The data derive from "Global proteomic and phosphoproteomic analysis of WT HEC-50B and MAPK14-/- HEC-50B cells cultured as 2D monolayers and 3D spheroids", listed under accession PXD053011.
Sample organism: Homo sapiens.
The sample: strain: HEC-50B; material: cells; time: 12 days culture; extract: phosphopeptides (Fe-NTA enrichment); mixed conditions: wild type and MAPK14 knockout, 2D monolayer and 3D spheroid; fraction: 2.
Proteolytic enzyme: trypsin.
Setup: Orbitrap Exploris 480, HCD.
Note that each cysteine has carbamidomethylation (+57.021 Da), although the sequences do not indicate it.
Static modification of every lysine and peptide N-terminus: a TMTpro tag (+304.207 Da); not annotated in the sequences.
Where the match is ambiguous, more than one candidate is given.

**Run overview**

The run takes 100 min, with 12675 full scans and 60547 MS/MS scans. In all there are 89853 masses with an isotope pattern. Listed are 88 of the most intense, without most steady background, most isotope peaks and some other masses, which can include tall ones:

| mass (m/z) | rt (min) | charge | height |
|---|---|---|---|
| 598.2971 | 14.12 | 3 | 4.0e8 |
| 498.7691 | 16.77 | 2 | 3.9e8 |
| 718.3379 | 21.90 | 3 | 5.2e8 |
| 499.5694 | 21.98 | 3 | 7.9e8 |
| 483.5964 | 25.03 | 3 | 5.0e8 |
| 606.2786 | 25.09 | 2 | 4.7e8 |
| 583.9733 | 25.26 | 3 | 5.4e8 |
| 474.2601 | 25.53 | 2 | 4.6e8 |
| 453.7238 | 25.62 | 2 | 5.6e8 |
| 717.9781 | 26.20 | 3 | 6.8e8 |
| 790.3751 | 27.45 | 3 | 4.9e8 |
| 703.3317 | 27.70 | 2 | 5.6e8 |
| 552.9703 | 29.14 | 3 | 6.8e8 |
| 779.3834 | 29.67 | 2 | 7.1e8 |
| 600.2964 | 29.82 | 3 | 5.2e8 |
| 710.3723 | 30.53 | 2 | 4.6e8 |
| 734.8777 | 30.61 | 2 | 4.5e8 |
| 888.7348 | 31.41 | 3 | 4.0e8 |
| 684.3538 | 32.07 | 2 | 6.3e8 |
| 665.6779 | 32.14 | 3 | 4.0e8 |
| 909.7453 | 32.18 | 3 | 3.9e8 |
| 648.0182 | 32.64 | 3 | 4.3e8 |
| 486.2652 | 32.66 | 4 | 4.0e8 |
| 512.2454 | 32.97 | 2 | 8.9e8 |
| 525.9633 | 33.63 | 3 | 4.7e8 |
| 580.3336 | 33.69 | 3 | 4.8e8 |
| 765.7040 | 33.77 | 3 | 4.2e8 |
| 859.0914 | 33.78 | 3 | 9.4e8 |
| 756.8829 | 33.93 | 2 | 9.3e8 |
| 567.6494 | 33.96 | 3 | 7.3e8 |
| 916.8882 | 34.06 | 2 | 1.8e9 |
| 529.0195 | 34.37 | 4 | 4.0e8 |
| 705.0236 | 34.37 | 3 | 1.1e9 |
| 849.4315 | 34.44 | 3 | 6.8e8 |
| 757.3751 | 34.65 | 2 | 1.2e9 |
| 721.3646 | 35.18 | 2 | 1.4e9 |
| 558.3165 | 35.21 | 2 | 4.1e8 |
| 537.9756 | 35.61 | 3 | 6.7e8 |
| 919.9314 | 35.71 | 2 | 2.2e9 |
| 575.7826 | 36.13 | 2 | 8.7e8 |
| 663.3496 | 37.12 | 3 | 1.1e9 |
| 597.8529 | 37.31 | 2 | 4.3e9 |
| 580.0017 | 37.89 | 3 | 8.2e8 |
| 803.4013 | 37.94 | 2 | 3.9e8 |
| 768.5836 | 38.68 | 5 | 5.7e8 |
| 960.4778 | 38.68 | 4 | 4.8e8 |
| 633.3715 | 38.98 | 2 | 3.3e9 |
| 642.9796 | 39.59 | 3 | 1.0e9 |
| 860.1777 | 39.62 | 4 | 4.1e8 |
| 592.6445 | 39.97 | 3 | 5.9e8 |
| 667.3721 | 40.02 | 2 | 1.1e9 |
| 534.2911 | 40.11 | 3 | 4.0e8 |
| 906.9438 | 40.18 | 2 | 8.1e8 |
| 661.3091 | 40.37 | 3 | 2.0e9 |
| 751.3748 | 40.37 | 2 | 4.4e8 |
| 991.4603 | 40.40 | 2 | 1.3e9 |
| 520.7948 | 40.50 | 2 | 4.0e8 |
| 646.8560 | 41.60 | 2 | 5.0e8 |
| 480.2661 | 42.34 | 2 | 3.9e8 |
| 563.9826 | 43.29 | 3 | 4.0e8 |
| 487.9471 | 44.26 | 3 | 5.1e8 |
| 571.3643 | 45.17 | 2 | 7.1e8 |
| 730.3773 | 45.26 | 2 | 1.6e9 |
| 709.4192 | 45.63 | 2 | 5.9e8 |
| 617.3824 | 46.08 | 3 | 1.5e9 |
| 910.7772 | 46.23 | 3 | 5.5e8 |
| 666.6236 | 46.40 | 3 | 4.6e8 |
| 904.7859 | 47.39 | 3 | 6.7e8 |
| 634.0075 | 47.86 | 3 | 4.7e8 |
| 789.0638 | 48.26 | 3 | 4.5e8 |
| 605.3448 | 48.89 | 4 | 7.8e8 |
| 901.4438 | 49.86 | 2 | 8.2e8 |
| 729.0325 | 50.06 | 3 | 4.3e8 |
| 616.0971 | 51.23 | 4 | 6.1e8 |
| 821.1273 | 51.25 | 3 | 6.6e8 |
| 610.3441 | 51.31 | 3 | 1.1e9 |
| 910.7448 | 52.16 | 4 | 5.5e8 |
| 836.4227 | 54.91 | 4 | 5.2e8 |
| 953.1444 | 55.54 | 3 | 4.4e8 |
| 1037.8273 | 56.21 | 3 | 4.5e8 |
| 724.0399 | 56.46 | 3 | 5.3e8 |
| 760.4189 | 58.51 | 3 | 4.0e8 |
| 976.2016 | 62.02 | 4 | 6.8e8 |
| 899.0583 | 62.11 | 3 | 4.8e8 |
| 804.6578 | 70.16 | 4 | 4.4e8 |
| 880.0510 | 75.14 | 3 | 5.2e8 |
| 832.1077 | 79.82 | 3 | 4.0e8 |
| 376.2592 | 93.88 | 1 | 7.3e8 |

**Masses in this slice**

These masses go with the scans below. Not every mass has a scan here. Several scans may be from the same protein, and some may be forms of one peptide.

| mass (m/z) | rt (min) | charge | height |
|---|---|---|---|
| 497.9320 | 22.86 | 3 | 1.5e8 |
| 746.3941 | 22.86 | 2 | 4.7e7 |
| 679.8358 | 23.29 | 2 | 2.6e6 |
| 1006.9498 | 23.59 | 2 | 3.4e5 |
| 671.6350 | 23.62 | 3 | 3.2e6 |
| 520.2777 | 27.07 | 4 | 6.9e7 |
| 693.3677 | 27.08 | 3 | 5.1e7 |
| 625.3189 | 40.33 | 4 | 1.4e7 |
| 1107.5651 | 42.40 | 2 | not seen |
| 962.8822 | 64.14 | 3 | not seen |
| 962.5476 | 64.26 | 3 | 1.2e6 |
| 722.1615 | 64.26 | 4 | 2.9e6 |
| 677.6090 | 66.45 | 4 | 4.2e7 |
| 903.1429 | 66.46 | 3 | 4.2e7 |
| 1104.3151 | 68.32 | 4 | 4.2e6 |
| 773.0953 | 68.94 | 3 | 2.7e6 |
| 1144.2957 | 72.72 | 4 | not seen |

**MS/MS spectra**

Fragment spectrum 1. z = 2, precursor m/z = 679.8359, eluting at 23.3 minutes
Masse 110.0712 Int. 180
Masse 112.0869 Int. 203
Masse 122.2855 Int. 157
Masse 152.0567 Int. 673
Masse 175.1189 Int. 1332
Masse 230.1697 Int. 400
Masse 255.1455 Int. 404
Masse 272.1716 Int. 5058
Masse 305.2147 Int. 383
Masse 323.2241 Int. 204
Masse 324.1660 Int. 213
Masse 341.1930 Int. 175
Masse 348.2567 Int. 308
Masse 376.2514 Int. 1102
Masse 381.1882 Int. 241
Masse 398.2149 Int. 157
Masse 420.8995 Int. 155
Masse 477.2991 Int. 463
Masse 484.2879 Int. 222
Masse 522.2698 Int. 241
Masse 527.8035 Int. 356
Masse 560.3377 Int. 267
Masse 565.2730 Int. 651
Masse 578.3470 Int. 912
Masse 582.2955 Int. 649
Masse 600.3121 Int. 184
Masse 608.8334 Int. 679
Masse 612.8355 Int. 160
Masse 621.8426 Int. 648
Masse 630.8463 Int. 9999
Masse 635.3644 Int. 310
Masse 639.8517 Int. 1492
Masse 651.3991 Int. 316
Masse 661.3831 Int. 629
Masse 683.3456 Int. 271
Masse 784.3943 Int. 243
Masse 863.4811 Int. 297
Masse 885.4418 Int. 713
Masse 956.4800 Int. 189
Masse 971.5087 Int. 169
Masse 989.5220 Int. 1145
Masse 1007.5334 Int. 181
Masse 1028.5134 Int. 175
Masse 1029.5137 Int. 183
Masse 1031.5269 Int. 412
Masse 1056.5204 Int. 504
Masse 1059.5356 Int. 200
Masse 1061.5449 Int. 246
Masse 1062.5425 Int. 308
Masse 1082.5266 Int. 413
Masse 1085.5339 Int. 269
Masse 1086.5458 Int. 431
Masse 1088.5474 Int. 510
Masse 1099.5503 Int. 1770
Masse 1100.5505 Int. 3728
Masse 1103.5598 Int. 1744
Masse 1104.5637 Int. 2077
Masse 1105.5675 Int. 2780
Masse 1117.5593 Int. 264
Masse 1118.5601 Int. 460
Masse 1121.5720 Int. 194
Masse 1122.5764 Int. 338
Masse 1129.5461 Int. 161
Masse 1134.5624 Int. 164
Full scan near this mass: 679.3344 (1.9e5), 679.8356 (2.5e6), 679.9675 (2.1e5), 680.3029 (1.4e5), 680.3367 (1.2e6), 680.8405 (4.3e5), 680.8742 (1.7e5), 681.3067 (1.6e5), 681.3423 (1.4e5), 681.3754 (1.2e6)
Top hit: ATTTPSGS[+79.9663]PR, probability 98%
Fragment ions:
112.0869,imm. R-NH3
175.1189,y1
255.1455,y2-NH3
272.1716,y2
305.2147,whole tag
341.1930,y3-H3PO4
348.2567,a1
376.2514,b1
398.2149,y4-H3PO4
477.2991,b2
560.3377,b3-H2O
578.3470,b3
582.2955,y6-H3PO4
630.8463,p-H3PO4(2+)
661.3831,b4-H2O
683.3456,y7-H3PO4
784.3943,y8-H3PO4
863.4811,b6
885.4418,y9-H3PO4
989.5220,b8-H3PO4

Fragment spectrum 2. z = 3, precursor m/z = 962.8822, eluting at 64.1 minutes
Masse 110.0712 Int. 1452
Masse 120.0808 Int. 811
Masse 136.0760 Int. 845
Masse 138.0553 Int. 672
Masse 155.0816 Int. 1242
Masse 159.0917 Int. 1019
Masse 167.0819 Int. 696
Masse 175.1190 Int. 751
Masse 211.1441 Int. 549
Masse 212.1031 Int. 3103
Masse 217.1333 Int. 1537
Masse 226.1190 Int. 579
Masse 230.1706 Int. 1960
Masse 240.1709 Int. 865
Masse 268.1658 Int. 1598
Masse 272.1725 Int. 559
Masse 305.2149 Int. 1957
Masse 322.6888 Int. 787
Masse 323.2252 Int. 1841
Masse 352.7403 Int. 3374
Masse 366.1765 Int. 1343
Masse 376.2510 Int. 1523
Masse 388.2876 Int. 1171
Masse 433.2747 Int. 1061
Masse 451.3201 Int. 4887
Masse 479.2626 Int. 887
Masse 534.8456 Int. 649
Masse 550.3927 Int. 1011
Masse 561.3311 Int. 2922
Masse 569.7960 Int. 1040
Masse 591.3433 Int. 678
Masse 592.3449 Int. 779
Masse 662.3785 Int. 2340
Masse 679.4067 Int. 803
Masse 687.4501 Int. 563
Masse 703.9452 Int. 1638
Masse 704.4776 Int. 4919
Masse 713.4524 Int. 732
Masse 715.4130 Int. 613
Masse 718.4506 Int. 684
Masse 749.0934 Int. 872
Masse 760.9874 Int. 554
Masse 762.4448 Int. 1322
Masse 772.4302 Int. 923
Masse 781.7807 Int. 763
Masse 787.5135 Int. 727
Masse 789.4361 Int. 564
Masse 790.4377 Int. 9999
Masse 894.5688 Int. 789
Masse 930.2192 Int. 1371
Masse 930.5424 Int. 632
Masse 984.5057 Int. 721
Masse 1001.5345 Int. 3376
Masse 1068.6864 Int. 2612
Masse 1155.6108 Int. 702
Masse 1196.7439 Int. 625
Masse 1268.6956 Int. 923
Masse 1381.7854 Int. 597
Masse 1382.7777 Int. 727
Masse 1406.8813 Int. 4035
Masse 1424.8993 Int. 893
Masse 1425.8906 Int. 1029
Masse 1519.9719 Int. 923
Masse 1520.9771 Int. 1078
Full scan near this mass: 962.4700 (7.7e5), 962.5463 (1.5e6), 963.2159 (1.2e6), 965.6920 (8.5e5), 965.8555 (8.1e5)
Top hit: AGQTQPNPGILPIQPALT[+79.9663]PRK at M+1, probability 99%
Fragment ions:
155.0816,internal PG
211.1441,internal LP
212.1031,internal PN
226.1190,internal QP
268.1658,internal PGI
305.2149,whole tag
352.7403,y3(2+)
366.1765,internal PNPG
376.2510,b1
433.2747,b2
451.3201,y1
479.2626,internal PNPGI
534.8456,y7-H3PO4(2+)
561.3311,b3
592.3449,internal PNPGIL
662.3785,b4
687.4501,y3-NH3
703.9452,y10-H3PO4(2+)
704.4776,y3
762.4448,a5
772.4302,b5-H2O
787.5135,y4-H3PO4
790.4377,b5
984.5057,b7-NH3
1001.5345,b7
1068.6864,y7-H3PO4
1155.6108,b9
1196.7439,y8-H3PO4
1268.6956,b10
1381.7854,b11
1382.7777,b11+i
1406.8813,y10-H3PO4
1519.9719,y11-H3PO4
1520.9771,y11-H3PO4+i

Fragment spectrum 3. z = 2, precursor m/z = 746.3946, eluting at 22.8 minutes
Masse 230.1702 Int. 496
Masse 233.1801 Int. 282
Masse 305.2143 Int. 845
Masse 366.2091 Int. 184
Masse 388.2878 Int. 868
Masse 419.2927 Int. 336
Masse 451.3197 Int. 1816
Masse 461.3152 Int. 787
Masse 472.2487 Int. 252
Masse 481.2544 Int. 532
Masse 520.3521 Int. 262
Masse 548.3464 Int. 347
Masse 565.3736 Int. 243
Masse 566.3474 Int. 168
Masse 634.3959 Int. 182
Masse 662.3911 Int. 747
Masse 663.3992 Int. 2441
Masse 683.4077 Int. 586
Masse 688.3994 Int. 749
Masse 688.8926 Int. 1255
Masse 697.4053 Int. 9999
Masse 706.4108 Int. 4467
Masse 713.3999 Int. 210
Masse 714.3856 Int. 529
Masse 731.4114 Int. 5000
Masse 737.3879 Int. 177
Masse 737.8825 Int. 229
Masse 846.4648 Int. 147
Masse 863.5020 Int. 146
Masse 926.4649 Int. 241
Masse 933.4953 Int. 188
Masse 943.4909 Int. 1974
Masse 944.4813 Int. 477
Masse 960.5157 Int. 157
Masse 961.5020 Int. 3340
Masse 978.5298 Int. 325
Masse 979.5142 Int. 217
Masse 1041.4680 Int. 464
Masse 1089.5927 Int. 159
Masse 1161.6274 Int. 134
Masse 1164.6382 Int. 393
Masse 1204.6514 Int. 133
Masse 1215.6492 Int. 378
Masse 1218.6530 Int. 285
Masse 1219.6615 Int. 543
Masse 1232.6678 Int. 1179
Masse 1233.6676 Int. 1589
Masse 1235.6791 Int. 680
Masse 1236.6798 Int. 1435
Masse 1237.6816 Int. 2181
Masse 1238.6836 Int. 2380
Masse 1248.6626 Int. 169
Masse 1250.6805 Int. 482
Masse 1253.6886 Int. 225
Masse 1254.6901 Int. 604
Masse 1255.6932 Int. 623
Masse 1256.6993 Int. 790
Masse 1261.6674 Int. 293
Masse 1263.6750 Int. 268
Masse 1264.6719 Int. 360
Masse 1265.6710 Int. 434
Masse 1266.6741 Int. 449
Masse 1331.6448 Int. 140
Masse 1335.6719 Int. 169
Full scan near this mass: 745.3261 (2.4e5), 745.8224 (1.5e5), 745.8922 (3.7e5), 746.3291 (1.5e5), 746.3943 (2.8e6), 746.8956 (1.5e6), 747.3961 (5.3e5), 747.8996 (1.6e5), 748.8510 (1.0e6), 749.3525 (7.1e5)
Top hit: RSNS[+79.9663]PDK, probability 99%
Fragment ions:
305.2143,whole tag
366.2091,b4-H3PO4(2+)
451.3197,y1
461.3152,b1
472.2487,b6-H3PO4(2+)
520.3521,a2
548.3464,b2
566.3474,y2
634.3959,a3
662.3911,b3
663.3992,y3
697.4053,p-H3PO4(2+)
731.4114,b4-H3PO4
737.3879,p-H2O(2+)
737.8825,p-NH3(2+)
846.4648,y5-H3PO4
933.4953,y6-H3PO4
943.4909,b6-H3PO4
1041.4680,b6

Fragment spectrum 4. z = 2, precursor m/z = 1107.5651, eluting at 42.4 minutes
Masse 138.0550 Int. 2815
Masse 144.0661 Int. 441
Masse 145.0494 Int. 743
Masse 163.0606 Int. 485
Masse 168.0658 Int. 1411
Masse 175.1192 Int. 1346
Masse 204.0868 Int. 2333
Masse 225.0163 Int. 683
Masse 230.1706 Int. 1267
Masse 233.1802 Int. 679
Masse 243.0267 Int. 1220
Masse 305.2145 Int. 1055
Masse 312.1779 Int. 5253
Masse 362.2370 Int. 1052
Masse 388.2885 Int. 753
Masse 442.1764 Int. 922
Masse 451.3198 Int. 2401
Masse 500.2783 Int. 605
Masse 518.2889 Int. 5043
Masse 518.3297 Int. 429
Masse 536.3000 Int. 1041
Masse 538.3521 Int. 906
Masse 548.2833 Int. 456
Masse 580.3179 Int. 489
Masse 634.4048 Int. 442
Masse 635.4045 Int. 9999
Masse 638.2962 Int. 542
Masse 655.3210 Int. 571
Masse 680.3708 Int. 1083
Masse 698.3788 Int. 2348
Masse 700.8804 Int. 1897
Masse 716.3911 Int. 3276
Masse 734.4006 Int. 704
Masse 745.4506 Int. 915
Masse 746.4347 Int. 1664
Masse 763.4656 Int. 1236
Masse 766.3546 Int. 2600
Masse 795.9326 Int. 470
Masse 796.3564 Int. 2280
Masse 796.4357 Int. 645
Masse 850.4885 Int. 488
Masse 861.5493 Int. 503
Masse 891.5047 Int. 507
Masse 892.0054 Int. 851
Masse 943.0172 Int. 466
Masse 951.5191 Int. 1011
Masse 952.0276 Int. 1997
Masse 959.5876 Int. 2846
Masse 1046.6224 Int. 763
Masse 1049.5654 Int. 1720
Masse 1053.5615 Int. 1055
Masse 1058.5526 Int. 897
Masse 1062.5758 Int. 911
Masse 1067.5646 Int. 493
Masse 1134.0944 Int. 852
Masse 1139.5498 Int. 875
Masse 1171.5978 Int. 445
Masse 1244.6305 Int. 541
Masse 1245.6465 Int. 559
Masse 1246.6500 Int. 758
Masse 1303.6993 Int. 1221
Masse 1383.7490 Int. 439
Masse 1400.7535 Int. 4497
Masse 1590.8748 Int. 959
Top hit: GSS[+79.9663]PTPPCSPVQPSK, probability 70%; or GSSPT[+79.9663]PPCSPVQPSK, probability 25%; or GS[+79.9663]SPTPPCSPVQPSK, probability 5%
Fragment ions, taking the likeliest candidate:
305.2145,whole tag
362.2370,b1
442.1764,internal PPCS
451.3198,y1
518.2889,b3-H3PO4
538.3521,y2
635.4045,y3
638.2962,internal PPCSPV
700.8804,y10(2+)
716.3911,b5-H3PO4
745.4506,y4-H2O
746.4347,y4-NH3
763.4656,y4
796.3564,b5-H2O
959.5876,y6
1046.6224,y7
1303.6993,y9
1400.7535,y10

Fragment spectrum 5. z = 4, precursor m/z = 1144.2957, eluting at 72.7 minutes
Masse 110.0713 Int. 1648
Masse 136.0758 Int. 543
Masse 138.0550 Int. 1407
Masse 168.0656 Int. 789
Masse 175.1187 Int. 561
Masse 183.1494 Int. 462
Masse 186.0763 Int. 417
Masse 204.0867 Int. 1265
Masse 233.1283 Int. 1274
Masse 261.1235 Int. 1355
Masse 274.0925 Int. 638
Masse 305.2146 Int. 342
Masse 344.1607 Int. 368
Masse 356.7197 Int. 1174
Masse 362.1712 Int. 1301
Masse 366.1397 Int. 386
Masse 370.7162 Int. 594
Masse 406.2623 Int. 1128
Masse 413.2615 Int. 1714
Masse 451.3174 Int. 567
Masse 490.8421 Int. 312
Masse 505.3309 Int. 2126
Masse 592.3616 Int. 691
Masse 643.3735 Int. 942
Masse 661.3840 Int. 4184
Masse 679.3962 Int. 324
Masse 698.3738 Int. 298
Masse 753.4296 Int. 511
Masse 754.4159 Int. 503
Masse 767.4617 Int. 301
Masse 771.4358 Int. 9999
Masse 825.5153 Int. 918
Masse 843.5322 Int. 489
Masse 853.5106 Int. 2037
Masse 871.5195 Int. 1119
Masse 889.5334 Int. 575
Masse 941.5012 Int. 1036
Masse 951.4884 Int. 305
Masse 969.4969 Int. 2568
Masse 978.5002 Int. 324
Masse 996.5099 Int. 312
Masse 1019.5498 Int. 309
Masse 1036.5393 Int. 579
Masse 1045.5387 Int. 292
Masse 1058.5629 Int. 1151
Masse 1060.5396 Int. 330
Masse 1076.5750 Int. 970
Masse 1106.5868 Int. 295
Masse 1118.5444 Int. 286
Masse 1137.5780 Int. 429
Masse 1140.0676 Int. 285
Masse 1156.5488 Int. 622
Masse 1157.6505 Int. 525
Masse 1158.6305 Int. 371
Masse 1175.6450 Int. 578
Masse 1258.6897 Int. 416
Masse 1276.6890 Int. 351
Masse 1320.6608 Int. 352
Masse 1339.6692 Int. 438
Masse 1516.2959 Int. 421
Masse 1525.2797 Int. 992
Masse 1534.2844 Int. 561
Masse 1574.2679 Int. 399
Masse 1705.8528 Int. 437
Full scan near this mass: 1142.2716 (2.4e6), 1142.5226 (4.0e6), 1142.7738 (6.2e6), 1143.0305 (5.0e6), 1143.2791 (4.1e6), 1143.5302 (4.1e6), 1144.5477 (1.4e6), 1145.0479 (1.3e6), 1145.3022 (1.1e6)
Top hit: TVSS[+79.9663]PIPYTPS[+79.9663]PSSSRPIS[+79.9663]PGLSYASHTVGFTPPTSLTR, probability 40%; or TVSS[+79.9663]PIPYTPSPS[+79.9663]SSRPIS[+79.9663]PGLSYASHTVGFTPPTSLTR, probability 10%; or TVSS[+79.9663]PIPYTPS[+79.9663]PS[+79.9663]SSRPISPGLSYASHTVGFTPPTSLTR, probability 10%; or TVSSPIPYT[+79.9663]PS[+79.9663]PSSSRPIS[+79.9663]PGLSYASHTVGFTPPTSLTR, probability 5%
Fragment ions, taking the likeliest candidate:
110.0713,imm. H
136.0758,imm. Y
175.1187,y1
233.1283,internal PY-CO
261.1235,internal PY
305.2146,whole tag
344.1607,internal PYT-H2O
362.1712,internal PYT
406.2623,b1
505.3309,b2
592.3616,b3
661.3840,b4-H3PO4
698.3738,y13-H2O(2+)
753.4296,y7-H2O
754.4159,y7-NH3
771.4358,y7
871.5195,b6-H3PO4
941.5012,a6
951.4884,b6-H2O
969.4969,b6
996.5099,y19(2+)
1019.5498,y9
1058.5629,y10-H2O
1076.5750,y10
1175.6450,y11
1258.6897,y12-H2O
1276.6890,y12

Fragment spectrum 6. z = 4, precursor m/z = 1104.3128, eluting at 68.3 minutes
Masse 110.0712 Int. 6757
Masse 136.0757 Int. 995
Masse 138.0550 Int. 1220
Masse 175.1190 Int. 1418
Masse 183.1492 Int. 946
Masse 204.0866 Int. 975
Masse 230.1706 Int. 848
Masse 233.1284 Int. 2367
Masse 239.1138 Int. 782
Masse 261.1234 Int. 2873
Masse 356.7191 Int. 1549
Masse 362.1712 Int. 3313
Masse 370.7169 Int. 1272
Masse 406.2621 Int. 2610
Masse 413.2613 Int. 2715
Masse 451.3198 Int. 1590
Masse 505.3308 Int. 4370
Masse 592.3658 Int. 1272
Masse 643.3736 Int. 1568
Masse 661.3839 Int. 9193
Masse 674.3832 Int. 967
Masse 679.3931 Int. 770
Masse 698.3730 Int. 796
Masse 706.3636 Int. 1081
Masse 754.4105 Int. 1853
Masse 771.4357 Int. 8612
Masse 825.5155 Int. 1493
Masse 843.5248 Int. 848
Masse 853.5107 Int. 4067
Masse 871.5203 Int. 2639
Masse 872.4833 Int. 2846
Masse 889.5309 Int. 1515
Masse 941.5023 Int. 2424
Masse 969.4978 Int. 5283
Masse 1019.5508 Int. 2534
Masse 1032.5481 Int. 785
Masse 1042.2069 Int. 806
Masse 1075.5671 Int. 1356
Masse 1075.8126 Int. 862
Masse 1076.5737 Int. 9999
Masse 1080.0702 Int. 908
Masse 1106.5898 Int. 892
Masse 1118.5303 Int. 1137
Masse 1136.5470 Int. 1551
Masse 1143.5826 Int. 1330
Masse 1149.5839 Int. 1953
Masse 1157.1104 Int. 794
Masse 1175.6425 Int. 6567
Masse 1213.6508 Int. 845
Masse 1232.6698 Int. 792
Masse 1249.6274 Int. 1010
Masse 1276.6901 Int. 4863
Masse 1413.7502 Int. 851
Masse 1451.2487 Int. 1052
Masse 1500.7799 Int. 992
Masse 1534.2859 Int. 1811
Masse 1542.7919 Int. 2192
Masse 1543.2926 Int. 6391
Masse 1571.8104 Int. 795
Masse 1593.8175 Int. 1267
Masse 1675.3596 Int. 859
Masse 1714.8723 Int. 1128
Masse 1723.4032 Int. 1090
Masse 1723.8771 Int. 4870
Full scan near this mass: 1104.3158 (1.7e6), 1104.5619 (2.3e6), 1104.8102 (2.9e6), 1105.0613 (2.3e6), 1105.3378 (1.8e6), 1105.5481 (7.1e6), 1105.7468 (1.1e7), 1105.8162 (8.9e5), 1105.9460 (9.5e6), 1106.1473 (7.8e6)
Top hit: TVSS[+79.9663]PIPYTPSPSSSRPISPGLSYASHTVGFTPPTSLTR, probability 65%; or TVSSPIPYT[+79.9663]PSPSSSRPISPGLSYASHTVGFTPPTSLTR, probability 15%
Fragment ions, taking the likeliest candidate:
110.0712,imm. H
136.0757,imm. Y
175.1190,y1
233.1284,internal PY-CO
239.1138,internal HT
261.1234,internal PY
362.1712,internal PYT
406.2621,b1
505.3308,b2
592.3658,b3
661.3839,b4-H3PO4
674.3832,y6
698.3730,y13-H2O(2+)
754.4105,y7-NH3
771.4357,y7
871.5203,b6-H3PO4
872.4833,y8
941.5023,a6
969.4978,b6
1019.5508,y9
1076.5737,y10
1175.6425,y11
1276.6901,y12
1413.7502,y13
1500.7799,y14
1534.2859,y30-NH3(2+)
1542.7919,y30(2+)
1543.2926,y30(2+)+i
1571.8104,y15
1714.8723,y33-NH3(2+)

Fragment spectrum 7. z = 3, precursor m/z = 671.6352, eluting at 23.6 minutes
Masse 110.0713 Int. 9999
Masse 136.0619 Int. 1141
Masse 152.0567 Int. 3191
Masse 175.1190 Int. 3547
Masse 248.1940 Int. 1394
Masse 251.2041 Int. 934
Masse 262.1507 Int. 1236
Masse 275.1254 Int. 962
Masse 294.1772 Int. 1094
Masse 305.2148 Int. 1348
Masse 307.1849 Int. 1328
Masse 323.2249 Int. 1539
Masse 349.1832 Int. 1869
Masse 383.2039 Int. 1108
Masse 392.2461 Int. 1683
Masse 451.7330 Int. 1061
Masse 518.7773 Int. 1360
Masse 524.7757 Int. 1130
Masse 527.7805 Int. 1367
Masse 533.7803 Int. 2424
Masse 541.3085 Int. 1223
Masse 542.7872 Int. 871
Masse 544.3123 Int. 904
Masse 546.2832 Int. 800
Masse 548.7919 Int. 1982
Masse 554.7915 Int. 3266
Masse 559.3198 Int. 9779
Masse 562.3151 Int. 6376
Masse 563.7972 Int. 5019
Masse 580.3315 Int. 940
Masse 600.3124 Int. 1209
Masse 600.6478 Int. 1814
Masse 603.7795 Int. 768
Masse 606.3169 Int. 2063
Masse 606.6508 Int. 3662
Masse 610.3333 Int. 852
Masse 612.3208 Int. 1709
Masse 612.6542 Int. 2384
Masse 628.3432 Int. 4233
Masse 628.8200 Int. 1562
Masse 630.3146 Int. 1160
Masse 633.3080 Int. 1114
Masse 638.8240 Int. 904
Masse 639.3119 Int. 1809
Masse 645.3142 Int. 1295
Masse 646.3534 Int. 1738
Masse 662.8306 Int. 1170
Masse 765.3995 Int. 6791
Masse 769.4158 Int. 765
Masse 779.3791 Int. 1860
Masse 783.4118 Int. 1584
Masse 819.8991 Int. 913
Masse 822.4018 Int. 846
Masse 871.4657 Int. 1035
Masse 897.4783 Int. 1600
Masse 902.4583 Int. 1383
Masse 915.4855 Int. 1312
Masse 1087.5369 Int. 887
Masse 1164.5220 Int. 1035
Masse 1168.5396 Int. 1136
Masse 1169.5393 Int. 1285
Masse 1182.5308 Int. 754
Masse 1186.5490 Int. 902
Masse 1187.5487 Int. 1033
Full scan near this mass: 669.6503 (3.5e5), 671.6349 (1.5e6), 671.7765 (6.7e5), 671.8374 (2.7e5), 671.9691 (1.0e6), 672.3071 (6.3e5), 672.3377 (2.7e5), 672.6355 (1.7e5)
Top hit: STS[+79.9663]PAGQHHS[+79.9663]PISSR, probability 85%; or ST[+79.9663]SPAGQHHS[+79.9663]PISSR, probability 15%
Fragment ions, taking the likeliest candidate:
110.0713,imm. H
175.1190,y1
262.1507,y2
275.1254,internal HH
305.2148,whole tag
349.1832,y3
383.2039,y7-H3PO4(2+)
392.2461,b1
451.7330,y8-H3PO4(2+)
541.3085,y5-H2O
559.3198,y5
562.3151,b3-H3PO4
628.3432,y6-H3PO4
765.3995,y7-H3PO4
902.4583,y8-H3PO4
915.4855,b7-H3PO4
1087.5369,y10-H3PO4

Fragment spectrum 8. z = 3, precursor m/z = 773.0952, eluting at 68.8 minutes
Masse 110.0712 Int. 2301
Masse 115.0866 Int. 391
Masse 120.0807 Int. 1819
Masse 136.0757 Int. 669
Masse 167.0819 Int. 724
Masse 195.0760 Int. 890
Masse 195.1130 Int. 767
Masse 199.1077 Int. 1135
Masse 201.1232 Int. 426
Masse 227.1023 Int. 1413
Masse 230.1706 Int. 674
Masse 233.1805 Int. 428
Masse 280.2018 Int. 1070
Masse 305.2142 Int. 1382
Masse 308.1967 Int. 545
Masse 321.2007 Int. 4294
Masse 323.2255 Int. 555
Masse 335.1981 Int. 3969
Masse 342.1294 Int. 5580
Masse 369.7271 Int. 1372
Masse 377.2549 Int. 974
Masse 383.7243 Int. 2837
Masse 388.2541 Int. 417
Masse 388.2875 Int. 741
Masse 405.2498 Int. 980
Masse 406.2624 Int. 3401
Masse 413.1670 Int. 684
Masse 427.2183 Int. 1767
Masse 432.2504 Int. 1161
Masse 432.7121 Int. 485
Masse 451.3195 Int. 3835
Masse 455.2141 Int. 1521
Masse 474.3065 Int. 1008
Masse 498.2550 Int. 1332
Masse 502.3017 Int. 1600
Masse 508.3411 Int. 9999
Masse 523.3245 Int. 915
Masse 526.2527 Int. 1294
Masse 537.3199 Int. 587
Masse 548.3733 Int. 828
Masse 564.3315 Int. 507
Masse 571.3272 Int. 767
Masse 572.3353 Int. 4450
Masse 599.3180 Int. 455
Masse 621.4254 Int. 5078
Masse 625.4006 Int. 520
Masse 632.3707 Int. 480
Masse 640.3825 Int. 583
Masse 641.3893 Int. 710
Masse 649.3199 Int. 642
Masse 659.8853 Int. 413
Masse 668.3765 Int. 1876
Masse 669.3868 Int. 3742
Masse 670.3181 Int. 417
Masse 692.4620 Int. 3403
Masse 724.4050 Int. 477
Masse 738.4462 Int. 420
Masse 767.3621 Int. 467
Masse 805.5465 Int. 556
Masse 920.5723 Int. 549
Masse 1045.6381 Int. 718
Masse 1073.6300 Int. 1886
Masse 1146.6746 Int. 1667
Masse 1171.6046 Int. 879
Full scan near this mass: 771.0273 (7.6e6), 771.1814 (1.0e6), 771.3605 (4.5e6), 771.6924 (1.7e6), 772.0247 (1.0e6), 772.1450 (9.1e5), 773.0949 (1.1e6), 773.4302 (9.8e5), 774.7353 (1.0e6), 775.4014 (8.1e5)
Top hit: TPS[+79.9663]PPPPIPEDIALGK, probability 98%
Fragment ions:
195.1130,internal PP
199.1077,internal PE-CO
227.1023,internal PE
305.2142,whole tag
308.1967,internal PPI
342.1294,internal PED
405.2498,internal PPPI
406.2624,b1
451.3195,y1
455.2141,internal IPED
502.3017,internal PPPPI
508.3411,y2
526.2527,internal PEDIA
572.3353,b3-H3PO4
621.4254,y3
649.3199,internal PPIPED
669.3868,b4-H3PO4
670.3181,b3
692.4620,y4
767.3621,b4
805.5465,y5
920.5723,y6
1073.6300,b8-H3PO4
1146.6746,y8
1171.6046,b8

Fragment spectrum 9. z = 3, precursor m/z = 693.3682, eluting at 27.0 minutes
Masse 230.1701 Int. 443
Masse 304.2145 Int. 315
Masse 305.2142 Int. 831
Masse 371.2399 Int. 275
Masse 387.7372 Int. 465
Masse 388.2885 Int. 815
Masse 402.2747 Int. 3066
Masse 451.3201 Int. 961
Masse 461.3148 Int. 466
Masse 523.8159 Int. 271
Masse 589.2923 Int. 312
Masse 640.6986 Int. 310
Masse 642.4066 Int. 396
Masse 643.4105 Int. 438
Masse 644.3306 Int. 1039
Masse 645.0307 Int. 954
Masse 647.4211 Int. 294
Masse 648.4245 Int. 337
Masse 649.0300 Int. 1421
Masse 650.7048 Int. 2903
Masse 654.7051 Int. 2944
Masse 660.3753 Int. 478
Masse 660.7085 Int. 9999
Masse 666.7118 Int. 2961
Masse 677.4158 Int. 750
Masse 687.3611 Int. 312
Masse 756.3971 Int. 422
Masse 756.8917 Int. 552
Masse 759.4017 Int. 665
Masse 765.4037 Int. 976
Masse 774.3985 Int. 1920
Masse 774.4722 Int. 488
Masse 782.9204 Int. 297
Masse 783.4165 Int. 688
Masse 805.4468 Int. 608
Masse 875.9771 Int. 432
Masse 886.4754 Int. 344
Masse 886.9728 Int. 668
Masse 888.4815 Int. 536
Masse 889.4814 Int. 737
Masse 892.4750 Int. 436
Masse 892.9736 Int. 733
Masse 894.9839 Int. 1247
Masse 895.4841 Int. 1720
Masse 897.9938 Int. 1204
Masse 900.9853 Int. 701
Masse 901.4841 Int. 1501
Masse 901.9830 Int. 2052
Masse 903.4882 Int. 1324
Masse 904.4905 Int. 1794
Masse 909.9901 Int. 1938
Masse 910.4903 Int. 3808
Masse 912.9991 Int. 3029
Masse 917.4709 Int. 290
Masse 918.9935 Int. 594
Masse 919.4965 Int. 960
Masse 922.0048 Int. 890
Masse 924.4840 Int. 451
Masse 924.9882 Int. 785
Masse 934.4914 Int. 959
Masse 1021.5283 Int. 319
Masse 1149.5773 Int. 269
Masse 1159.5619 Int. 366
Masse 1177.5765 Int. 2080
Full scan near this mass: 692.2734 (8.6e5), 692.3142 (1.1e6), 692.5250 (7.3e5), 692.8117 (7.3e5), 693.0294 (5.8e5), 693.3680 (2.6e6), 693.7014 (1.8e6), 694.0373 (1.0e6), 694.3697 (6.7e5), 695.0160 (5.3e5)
Top hit: RNTEESSS[+79.9663]PVRK, probability 85%; or RNTEESS[+79.9663]SPVRK, probability 10%
Fragment ions, taking the likeliest candidate:
304.2145,y2(2+)
305.2142,whole tag
402.2747,y4(2+)
451.3201,y1
461.3148,b1
523.8159,y7-H3PO4(2+)
589.2923,b8-H3PO4(2+)
660.7085,p-H3PO4(3+)
687.3611,p-H2O(3+)
765.4037,b11-H3PO4(2+)
805.4468,b4
917.4709,b5-NH3
934.4914,b5
1021.5283,b6
1177.5765,b8-H3PO4

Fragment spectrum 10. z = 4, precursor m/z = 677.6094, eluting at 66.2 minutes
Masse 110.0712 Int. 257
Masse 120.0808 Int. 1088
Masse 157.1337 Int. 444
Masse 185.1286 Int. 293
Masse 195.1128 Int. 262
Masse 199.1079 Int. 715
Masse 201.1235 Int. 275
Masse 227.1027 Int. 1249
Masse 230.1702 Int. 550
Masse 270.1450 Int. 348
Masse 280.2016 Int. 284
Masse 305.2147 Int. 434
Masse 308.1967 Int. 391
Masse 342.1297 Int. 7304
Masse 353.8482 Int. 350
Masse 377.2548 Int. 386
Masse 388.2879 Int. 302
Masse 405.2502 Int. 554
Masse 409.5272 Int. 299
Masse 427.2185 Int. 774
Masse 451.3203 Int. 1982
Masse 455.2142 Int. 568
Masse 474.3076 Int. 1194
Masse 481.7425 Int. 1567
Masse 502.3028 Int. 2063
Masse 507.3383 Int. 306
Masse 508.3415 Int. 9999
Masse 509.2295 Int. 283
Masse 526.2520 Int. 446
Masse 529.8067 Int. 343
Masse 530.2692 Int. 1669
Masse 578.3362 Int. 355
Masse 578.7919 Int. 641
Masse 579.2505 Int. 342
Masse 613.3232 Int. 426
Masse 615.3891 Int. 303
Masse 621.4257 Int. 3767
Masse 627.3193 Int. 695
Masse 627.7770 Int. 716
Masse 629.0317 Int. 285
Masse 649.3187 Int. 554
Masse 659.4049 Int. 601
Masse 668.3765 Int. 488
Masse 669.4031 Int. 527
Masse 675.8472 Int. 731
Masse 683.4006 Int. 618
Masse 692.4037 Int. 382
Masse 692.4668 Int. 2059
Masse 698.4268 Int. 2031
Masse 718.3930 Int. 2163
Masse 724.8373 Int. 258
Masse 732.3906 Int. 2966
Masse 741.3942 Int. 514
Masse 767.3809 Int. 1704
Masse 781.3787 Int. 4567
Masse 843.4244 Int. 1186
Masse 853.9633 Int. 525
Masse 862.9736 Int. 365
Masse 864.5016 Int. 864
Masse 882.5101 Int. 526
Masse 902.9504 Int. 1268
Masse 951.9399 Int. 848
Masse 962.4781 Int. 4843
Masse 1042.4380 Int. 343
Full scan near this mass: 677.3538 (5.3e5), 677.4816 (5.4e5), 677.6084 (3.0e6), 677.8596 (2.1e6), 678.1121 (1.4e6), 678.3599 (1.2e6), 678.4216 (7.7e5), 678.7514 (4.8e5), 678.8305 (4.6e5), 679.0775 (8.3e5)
Compared with scan 8, this peptide measures about 390.14 Da heavier. The peaks in common include that scan's y1, y2, y3 and y4.
Top hit: GPRT[+79.9663]PS[+79.9663]PPPPIPEDIALGK, probability 99%
Fragment ions:
157.1337,internal IA-CO
185.1286,internal IA
195.1128,internal PP
199.1079,internal PE-CO
227.1027,internal PE
305.2147,whole tag
308.1967,b3(2+)
342.1297,internal PED
405.2502,internal PPPI
451.3203,y1
455.2142,internal IPED
481.7425,b6-H3PO4(2+)
502.3028,internal PPPPI
508.3415,y2
526.2520,internal PEDIA
530.2692,b7-H3PO4(2+)
578.7919,b8-H3PO4(2+)
615.3891,b3
621.4257,y3
627.3193,b9-H3PO4(2+)
649.3187,internal PPIPED
675.8472,b10-H3PO4(2+)
692.4668,y4
698.4268,b4-H3PO4
724.8373,b10(2+)
732.3906,b11-H3PO4(2+)
781.3787,b11(2+)
902.9504,b14-H3PO4(2+)
951.9399,b14(2+)
962.4781,b6-H3PO4
1042.4380,b6-H2O

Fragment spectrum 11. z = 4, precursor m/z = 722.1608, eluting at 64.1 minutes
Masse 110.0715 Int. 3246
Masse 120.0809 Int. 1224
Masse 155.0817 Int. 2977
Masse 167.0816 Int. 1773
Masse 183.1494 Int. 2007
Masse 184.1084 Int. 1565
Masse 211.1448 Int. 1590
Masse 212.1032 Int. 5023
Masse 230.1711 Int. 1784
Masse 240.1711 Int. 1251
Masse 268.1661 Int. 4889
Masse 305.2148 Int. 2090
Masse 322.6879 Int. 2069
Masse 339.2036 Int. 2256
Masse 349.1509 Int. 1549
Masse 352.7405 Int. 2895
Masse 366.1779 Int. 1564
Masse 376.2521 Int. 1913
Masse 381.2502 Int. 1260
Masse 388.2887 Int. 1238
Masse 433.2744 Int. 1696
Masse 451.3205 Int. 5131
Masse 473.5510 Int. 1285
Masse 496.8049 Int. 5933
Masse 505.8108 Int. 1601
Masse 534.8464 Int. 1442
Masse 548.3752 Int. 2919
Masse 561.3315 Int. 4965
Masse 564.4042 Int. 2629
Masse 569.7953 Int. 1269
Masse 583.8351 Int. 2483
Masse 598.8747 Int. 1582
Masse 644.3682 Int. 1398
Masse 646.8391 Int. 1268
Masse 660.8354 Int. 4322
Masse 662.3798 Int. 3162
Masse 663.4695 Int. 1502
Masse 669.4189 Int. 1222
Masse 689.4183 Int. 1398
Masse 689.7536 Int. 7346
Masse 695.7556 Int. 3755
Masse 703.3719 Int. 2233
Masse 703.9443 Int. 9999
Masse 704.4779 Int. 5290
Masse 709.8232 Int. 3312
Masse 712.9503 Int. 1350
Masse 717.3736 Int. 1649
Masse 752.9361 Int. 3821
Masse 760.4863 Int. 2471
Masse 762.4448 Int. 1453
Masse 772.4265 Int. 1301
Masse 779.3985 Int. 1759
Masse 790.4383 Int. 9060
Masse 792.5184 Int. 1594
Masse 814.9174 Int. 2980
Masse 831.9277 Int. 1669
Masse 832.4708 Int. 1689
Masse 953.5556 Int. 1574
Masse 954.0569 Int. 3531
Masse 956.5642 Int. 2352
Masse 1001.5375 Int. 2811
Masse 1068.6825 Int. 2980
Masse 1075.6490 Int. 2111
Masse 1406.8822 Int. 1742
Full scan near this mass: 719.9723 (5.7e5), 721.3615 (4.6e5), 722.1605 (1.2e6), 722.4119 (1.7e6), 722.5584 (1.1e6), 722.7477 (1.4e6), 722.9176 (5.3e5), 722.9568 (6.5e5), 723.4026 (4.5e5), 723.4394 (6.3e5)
Top hit: AGQTQPNPGILPIQPALT[+79.9663]PRK, probability 99%
Fragment ions:
268.1661,internal PGI
305.2148,whole tag
339.2036,internal PIQ
352.7405,y3(2+)
366.1779,internal PNPG
376.2521,b1
381.2502,internal PGIL
433.2744,b2
451.3205,y1
534.8464,y7-H3PO4(2+)
561.3315,b3
583.8351,y7(2+)
598.8747,y8-H3PO4(2+)
644.3682,b4-H2O
662.3798,b4
703.9443,y10-H3PO4(2+)
704.4779,y3
752.9361,y10(2+)
760.4863,y11-H3PO4(2+)
762.4448,a5
772.4265,b5-H2O
790.4383,b5
1001.5375,b7
1068.6825,y7-H3PO4
1406.8822,y10-H3PO4

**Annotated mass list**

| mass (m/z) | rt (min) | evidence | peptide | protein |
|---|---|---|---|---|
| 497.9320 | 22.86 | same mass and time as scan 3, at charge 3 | RSNS[+79.9663]PDK | CCDC6 |
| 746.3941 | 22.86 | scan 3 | RSNS[+79.9663]PDK | CCDC6 |
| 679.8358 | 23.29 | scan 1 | ATTTPSGS[+79.9663]PR | AAK1 |
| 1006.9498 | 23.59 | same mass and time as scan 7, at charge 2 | STS[+79.9663]PAGQHHS[+79.9663]PISSR (site uncertain) | ZC3H13 |
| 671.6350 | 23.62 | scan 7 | STS[+79.9663]PAGQHHS[+79.9663]PISSR (site uncertain) | ZC3H13 |
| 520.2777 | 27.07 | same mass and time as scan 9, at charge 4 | RNTEESSS[+79.9663]PVRK (site uncertain) | ZC3H13 |
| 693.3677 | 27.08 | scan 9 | RNTEESSS[+79.9663]PVRK (site uncertain) | ZC3H13 |
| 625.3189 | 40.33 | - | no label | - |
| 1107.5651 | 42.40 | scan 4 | GSS[+79.9663]PTPPCSPVQPSK (site uncertain) | STAU2 |
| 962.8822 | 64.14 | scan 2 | AGQTQPNPGILPIQPALT[+79.9663]PRK at M+1 | AAK1 |
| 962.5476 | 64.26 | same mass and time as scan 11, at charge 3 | AGQTQPNPGILPIQPALT[+79.9663]PRK | AAK1 |
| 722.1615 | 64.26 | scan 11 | AGQTQPNPGILPIQPALT[+79.9663]PRK | AAK1 |
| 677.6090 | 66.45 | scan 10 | GPRT[+79.9663]PS[+79.9663]PPPPIPEDIALGK | ZC3H13 |
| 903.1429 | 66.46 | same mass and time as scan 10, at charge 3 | GPRT[+79.9663]PS[+79.9663]PPPPIPEDIALGK | ZC3H13 |
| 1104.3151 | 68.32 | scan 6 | TVSS[+79.9663]PIPYTPSPSSSRPISPGLSYASHTVGFTPPTSLTR (site uncertain) | CCDC6 |
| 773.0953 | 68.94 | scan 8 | TPS[+79.9663]PPPPIPEDIALGK | ZC3H13 |
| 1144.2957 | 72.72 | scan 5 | TVSS[+79.9663]PIPYTPS[+79.9663]PSSSRPIS[+79.9663]PGLSYASHTVGFTPPTSLTR (only a guess) | CCDC6, if the peptide is right |

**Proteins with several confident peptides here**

- Scans 1, 2 and 11: 2 peptides of AP2-associated protein kinase 1 (AAK1, Q2M2I8). These scans cover residues 372-392 and 671-680 of its 961 residues.
- Scans 3 and 6: 2 peptides of Coiled-coil domain-containing protein 6 (CCDC6, Q16204). These scans cover residues 349-387 and 416-422 of its 474 residues. Scan 5 may belong here too.
- Scans 7, 8, 9 and 10: 4 peptides of Zinc finger CCCH domain-containing protein 13 (ZC3H13, Q5T200). These scans cover residues 103-114, 260-278 and 316-330 of its 1668 residues.